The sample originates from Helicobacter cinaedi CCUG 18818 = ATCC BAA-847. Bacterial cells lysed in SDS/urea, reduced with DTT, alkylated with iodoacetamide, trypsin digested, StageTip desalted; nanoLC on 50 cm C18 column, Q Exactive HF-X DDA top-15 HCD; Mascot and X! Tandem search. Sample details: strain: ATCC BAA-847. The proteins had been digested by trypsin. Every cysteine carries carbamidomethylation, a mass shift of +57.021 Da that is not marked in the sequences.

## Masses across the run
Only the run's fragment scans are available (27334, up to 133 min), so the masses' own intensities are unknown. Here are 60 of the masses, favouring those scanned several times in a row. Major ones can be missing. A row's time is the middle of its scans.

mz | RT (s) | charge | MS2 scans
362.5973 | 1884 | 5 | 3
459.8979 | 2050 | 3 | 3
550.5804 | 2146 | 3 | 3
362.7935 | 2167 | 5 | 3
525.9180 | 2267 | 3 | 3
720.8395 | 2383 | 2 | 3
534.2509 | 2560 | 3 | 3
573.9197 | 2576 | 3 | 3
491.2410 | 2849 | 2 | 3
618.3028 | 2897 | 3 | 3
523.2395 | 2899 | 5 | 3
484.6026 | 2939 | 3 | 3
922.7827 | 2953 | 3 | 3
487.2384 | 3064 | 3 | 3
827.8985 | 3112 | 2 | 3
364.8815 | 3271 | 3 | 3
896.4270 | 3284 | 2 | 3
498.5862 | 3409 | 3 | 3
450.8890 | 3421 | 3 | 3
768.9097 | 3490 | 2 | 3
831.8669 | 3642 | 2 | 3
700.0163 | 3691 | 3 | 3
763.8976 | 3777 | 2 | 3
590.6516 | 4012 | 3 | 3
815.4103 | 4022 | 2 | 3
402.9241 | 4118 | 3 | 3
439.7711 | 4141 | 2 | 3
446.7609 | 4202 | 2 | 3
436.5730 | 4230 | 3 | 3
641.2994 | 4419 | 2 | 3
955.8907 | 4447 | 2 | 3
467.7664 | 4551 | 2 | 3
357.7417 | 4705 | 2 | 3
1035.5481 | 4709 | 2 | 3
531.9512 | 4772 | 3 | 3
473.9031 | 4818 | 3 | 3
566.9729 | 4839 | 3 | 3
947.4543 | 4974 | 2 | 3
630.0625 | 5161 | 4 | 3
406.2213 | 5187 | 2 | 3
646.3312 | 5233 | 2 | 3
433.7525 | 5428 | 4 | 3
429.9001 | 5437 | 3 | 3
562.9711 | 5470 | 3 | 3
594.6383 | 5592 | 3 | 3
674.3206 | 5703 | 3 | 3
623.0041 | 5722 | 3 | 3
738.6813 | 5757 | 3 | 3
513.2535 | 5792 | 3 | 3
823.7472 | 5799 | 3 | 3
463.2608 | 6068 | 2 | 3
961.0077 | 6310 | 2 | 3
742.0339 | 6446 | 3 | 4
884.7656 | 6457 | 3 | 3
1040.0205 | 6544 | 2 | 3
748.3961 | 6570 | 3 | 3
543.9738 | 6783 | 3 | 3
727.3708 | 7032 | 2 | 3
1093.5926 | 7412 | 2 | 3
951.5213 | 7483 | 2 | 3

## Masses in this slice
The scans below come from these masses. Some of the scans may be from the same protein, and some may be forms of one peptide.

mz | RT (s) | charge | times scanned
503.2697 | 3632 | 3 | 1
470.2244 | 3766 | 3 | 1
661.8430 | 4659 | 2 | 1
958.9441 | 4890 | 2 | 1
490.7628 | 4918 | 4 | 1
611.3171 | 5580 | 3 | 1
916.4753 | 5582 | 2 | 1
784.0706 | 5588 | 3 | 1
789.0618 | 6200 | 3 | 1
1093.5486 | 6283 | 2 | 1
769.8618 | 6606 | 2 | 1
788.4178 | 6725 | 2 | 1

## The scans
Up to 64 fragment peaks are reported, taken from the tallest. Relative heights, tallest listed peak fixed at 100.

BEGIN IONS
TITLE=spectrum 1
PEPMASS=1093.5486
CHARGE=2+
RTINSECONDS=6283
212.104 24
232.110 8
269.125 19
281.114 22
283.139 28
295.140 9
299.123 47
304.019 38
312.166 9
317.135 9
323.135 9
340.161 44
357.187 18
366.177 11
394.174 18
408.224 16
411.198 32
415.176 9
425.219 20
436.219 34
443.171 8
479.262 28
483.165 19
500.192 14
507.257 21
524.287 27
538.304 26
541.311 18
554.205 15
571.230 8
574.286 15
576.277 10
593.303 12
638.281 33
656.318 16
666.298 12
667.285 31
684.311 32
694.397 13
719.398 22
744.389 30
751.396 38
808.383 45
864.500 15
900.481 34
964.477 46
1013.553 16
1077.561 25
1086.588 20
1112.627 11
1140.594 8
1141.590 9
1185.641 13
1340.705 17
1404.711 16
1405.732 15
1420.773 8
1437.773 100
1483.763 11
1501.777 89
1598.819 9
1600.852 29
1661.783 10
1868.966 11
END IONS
Call: none found

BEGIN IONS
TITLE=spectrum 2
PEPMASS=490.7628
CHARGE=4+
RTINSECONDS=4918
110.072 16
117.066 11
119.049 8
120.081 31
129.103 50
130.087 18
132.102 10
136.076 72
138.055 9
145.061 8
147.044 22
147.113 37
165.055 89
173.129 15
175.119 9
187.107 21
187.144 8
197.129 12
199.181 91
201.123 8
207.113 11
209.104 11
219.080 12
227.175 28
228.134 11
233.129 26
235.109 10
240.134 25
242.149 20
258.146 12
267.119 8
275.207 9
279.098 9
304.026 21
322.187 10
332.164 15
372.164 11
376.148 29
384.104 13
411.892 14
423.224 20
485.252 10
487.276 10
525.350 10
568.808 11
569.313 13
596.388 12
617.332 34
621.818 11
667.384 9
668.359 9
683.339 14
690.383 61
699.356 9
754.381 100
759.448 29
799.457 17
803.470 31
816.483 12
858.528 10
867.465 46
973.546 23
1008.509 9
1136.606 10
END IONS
Call: GSLQLNNPYDVYAHIKK, probability 99%
Protein: Rhodanese domain-containing protein (HCBAA847_0202, A0AAI8MLJ3)
Interpreted peaks: immonium Y 136.076, y1-H2O+ 129.103, y1+ 147.113, y10++ 617.332, internal-PYD 376.148, y6+ 759.448, b3-H2O+ 240.134, y8+ 973.546, y1-NH3+ 130.087, immonium H 110.072, y10+++ 411.892, y9++ isotope 569.313, y5+ 596.388, b3+ 258.146, internal-YAH 372.164, y9++ 568.808, a2+ 117.066, y4+ 525.350, y8++ 487.276, internal-AHI 322.187, internal-YAHI 485.252, y7+ 858.528, y9+ 1136.606, y2+ 275.207, b2+ 145.061

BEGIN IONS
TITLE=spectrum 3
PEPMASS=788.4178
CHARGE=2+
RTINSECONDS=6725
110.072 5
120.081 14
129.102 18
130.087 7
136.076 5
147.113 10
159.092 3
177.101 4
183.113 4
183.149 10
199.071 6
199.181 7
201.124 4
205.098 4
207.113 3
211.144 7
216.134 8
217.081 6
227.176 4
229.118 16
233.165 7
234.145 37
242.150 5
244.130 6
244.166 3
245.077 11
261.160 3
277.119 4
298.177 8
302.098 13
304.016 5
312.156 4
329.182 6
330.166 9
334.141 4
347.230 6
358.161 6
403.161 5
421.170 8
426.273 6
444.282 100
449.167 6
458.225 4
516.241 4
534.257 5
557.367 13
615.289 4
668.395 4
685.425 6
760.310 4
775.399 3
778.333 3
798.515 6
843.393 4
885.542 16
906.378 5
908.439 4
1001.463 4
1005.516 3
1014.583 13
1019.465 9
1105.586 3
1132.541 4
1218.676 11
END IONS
Call: unidentified

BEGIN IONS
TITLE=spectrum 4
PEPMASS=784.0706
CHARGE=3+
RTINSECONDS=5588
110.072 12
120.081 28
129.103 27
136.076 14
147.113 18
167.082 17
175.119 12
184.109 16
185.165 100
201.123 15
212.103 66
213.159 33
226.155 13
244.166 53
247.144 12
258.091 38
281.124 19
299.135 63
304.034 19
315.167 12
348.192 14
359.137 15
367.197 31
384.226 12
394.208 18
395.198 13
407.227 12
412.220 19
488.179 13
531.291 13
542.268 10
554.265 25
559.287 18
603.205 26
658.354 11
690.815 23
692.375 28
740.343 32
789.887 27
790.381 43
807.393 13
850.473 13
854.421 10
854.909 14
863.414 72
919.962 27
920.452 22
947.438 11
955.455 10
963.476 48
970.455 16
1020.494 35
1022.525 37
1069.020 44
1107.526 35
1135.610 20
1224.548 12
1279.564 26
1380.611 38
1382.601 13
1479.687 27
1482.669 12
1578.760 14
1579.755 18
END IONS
Call: no reliable match

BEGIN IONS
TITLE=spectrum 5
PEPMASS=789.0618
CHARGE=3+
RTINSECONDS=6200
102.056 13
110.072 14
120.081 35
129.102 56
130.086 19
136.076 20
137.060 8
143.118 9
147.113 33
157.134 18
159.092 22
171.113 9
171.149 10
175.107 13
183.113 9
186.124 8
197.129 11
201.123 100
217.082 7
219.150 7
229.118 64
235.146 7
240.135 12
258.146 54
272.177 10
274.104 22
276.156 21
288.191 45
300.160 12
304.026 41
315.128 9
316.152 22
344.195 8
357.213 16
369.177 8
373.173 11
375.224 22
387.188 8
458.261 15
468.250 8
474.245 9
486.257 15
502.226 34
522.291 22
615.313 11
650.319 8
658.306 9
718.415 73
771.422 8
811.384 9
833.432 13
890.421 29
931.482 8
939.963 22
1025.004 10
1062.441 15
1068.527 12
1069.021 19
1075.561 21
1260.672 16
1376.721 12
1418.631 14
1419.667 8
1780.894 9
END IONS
Call: not identified

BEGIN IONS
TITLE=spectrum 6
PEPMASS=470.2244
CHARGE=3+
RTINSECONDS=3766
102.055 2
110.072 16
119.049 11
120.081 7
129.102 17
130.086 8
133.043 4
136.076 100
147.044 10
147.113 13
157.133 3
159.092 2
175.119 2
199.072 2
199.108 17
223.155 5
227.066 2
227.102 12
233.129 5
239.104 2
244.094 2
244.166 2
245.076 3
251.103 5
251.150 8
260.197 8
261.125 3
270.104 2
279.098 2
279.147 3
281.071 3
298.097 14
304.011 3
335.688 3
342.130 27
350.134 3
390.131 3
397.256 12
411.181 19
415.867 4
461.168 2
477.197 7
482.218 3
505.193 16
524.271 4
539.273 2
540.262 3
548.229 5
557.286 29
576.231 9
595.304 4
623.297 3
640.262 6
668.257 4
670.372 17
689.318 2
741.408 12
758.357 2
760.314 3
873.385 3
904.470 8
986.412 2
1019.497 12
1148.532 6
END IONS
Call: YPEDYALCHIK, probability 99%
Protein: Rhodanese domain-containing protein (HCBAA847_0202, A0AAI8MLJ3)
Interpreted peaks: immonium Y 136.076, y4+ 557.286, internal-PED 342.130, internal-LCH 411.181, y5+ 670.372, y1-H2O+ 129.102, internal-PE-CO 199.108, b4+ 505.193, immonium H 110.072, internal-CH 298.097, y1+ 147.113, y3+ 397.256, y6+ 741.408, internal-PE 227.102, y8+ 1019.497, internal-PEDYA 576.231, internal-HI 251.150, y1-NH3+ 130.086, y2+ 260.197, y7+ 904.470, a4+ 477.197, y9+ 1148.532, a5+ 640.262, internal-HI-CO 223.155, internal-DY-CO 251.103, a2+ 233.129, y10+++ 415.867, immonium C(cam) 133.043, b5+ 668.257, y5++ 335.688, internal-ED 245.076, y4-NH3+ 540.262, internal-DYA 350.134, b2+ 261.125, internal-ALCH 482.218, y10++ 623.297, y4++ 279.147, internal-ED-H2O 227.066, internal-PEDYAL 689.318, immonium E 102.055, internal-DY 279.098, internal-CH-CO 270.104, y4-H2O+ 539.273

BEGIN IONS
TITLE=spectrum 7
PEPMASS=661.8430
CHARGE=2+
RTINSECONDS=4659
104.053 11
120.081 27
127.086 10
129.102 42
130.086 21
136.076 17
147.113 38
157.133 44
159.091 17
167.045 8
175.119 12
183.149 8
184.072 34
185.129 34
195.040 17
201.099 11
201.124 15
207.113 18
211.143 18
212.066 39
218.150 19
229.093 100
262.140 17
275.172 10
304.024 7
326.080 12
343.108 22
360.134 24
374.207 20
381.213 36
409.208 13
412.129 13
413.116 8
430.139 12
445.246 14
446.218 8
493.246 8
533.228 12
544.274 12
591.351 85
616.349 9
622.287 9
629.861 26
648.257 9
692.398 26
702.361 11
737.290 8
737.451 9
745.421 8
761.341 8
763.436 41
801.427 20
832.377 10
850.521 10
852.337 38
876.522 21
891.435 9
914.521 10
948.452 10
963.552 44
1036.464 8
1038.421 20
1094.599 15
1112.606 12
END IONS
Call: NNMSLATPLYAK, probability 99%
Protein: Rhodanese domain-containing protein (HCBAA847_0202, A0AAI8MLJ3)
Interpreted peaks: b2+ 229.093, y5+ 591.351, y9+ 963.552, internal-LA-CO 157.133, y1-H2O+ 129.102, y7+ 763.436, b2-NH3+ 212.066, y1+ 147.113, y3+ 381.213, internal-LA 185.129, y6+ 692.398, b3+ 360.134, b3-NH3+ 343.108, y8+ 876.522, y1-NH3+ 130.086, internal-PLY 374.207, y2+ 218.150, internal-PL 211.143, immonium Y 136.076, y2-NH3+ 201.124, y10+ 1094.599, internal-PLYA 445.246, b4-NH3+ 430.139, immonium M 104.053, a2+ 201.099, y7-H2O+ 745.421, internal-PL-CO 183.149
Probably co-isolated: ADVGFALDGDADR, 2+, precursor 661.31. Ions: y1+ 175.119, y5+ 533.228, y6+ 648.257, y7+ 761.341, y8+ 832.377, y10+ 1036.464

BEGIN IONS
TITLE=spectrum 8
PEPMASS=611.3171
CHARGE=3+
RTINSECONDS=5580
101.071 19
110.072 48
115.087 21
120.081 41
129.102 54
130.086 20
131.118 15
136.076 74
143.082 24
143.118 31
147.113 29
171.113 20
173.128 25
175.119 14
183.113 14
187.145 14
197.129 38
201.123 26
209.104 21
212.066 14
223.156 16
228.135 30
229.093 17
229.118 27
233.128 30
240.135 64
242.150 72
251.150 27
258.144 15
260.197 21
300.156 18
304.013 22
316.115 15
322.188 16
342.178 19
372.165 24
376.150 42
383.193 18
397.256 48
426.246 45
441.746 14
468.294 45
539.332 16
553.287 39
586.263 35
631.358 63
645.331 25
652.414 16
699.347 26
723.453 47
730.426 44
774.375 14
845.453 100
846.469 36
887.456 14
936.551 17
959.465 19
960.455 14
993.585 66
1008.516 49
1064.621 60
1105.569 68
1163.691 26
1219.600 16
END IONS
Relative to scan 2, this peptide measures about 128.09 Da lighter. Shared peaks include scan 2's b3+ and y1+. Moved by the same mass: scan 2's y4+ to 397.256 (y3+ here), y5+ to 468.294 (y4+ here), y6+ to 631.358 (y5+ here), y7+ to 730.426 (y6+ here), y8+ to 845.453 (y7+ here).
Call: GSLQLNNPYDVYAHIK, probability 99%
Protein: Rhodanese domain-containing protein (HCBAA847_0202, A0AAI8MLJ3)
Interpreted peaks: y7+ 845.453, immonium Y 136.076, y9+ 1105.569, b3-H2O+ 240.135, y5+ 631.358, y1-H2O+ 129.102, y8+ 1008.516, immonium H 110.072, y3+ 397.256, y4+ 468.294, y6+ 730.426, internal-PYD 376.150, y9++ 553.287, y1+ 147.113, internal-YAH 372.165, y2+ 260.197, y1-NH3+ 130.086, internal-LNN 342.178, immonium Q 101.071, internal-AHI 322.188, b3+ 258.144

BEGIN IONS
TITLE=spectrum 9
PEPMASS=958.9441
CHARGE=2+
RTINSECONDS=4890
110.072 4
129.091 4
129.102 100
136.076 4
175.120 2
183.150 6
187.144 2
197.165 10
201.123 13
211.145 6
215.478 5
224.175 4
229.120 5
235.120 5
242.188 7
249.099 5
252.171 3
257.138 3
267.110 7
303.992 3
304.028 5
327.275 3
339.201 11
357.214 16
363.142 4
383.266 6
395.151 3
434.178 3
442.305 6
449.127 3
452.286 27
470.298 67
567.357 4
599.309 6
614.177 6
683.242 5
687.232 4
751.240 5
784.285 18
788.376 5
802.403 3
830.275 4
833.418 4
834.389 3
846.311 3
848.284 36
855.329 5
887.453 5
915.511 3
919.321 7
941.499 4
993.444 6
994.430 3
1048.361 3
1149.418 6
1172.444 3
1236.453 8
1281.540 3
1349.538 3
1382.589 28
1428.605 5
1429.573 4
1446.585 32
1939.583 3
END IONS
Call: not identified

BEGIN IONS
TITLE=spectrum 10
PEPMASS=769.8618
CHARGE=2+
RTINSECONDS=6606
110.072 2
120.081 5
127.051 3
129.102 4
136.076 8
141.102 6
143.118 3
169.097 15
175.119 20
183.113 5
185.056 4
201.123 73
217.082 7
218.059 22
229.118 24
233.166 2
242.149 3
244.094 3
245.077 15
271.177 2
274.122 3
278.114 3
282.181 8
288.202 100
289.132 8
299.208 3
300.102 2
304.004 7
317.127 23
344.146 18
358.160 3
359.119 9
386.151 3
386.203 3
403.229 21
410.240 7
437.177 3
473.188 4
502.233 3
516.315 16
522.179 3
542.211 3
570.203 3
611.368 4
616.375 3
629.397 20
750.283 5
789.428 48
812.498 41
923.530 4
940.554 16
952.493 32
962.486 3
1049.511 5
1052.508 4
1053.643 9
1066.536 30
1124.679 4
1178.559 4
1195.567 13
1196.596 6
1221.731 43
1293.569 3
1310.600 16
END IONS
Call: DLDENYCIIDIR, probability 99%
Protein: Rhodanese domain-containing protein (HCBAA847_0202, A0AAI8MLJ3)
Interpreted peaks: y2+ 288.202, a2+ 201.123, y6+ 789.428, y7+ 952.493, y8+ 1066.536, b2+ 229.118, y3+ 403.229, y5+ 629.397, y1+ 175.119, b3+ 344.146, y10+ 1310.600, y4+ 516.315, internal-DE 245.077, y9+ 1195.567, internal-DEN 359.119, immonium Y 136.076, internal-DE-CO 217.082, y8-NH3+ 1049.511, b4+ 473.188, y9-NH3+ 1178.559, internal-DENY 522.179, y10-NH3+ 1293.569, internal-EN 244.094, y3-NH3+ 386.203, internal-LDE 358.160, internal-CI 274.122, b5-NH3+ 570.203, internal-CIID 502.233, internal-NY 278.114, y2-NH3+ 271.177

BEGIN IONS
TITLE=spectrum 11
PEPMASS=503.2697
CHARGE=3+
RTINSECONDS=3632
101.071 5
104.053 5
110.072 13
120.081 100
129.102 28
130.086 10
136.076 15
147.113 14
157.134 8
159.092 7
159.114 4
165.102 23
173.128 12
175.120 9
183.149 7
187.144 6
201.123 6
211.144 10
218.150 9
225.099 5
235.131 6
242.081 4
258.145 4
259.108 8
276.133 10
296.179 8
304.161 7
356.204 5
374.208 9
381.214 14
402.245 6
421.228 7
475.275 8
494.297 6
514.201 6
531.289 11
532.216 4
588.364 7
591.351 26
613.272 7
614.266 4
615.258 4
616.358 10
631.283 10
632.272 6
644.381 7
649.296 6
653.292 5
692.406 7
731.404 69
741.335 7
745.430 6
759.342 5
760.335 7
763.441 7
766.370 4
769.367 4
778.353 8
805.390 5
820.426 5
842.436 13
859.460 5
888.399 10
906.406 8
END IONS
Against scan 7, the neutral mass is about 185.12 Da heavier. Recurring here: scan 7's y1+, y2+, y3+, y5+, y6+ and y7+.
Call: GKNNMSLATPLYAK, probability 99%
Protein: Rhodanese domain-containing protein (HCBAA847_0202, A0AAI8MLJ3)
Interpreted peaks: y1-H2O+ 129.102, y5+ 591.351, immonium Y 136.076, y3+ 381.214, y1+ 147.113, y1-NH3+ 130.086, internal-PLY 374.208, y2+ 218.150, y5++ 296.179, y6+ 692.406, y7+ 763.441, y4+ 494.297, y2-NH3+ 201.123, y7-H2O+ 745.430, immonium M 104.053, b6-H2O+ 614.266, b6-NH3+ 615.258
Probably co-isolated: FQSIENLR, 2+, precursor 503.77. Ions: y1+ 175.120, b2+ 276.133, y3+ 402.245, y4+ 531.289, y6+ 731.404, y7+ 859.460

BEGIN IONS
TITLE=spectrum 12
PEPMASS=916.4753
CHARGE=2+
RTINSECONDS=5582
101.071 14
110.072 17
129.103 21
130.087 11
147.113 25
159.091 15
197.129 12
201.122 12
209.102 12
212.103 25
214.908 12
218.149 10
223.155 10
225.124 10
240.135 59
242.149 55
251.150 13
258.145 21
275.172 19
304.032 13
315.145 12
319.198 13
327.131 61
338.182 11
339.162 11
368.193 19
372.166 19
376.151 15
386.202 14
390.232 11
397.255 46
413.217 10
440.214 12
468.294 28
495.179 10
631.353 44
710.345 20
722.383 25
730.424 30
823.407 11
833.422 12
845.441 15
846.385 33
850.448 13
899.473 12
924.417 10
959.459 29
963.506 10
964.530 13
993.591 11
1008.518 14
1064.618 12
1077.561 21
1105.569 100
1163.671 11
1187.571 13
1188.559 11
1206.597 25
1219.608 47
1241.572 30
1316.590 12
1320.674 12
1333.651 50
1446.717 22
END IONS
The same neutral mass as scan 8, in a different charge state and at about the same time. Shared peaks include scan 8's y1+, y3+, y4+, y5+, y6+, y7+, y8+ and y9+.
Call: GSLQLNNPYDVYAHIK, probability 99%
Protein: Rhodanese domain-containing protein (HCBAA847_0202, A0AAI8MLJ3)
Interpreted peaks: y9+ 1105.569, b3-H2O+ 240.135, internal-LQ 242.149, y11+ 1333.651, y10+ 1219.608, y3+ 397.255, y5+ 631.353, y6+ 730.424, y4+ 468.294, internal-NP 212.103, y1+ 147.113, y1-H2O+ 129.103, b3+ 258.145, b7-NH3+ 710.345, b4-H2O+ 368.193, internal-YAH 372.166, immonium H 110.072, internal-PYD 376.151, y7+ 845.441, immonium Q 101.071, y8+ 1008.518, b4+ 386.202, internal-HI 251.150, internal-AH 209.102, internal-SL 201.122, y1-NH3+ 130.087, internal-HI-CO 223.155

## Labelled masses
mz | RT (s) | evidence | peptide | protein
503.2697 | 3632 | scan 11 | GKNNMSLATPLYAK | Rhodanese domain-containing protein (A0AAI8MLJ3)
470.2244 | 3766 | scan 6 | YPEDYALCHIK | Rhodanese domain-containing protein (A0AAI8MLJ3)
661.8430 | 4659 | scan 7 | NNMSLATPLYAK | Rhodanese domain-containing protein (A0AAI8MLJ3)
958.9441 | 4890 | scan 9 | no label | -
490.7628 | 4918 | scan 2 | GSLQLNNPYDVYAHIKK | Rhodanese domain-containing protein (A0AAI8MLJ3)
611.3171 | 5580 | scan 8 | GSLQLNNPYDVYAHIK | Rhodanese domain-containing protein (A0AAI8MLJ3)
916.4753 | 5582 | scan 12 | GSLQLNNPYDVYAHIK | Rhodanese domain-containing protein (A0AAI8MLJ3)
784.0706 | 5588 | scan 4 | no label | -
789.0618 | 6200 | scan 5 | no label | -
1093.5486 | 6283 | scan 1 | no label | -
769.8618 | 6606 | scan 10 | DLDENYCIIDIR | Rhodanese domain-containing protein (A0AAI8MLJ3)
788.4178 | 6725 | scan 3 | no label | -

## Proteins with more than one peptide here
- Scans 2, 6, 7, 8, 10, 11 and 12: 6 peptides of Rhodanese domain-containing protein (HCBAA847_0202, A0AAI8MLJ3). These scans cover residues 9-62 of its 113 residues.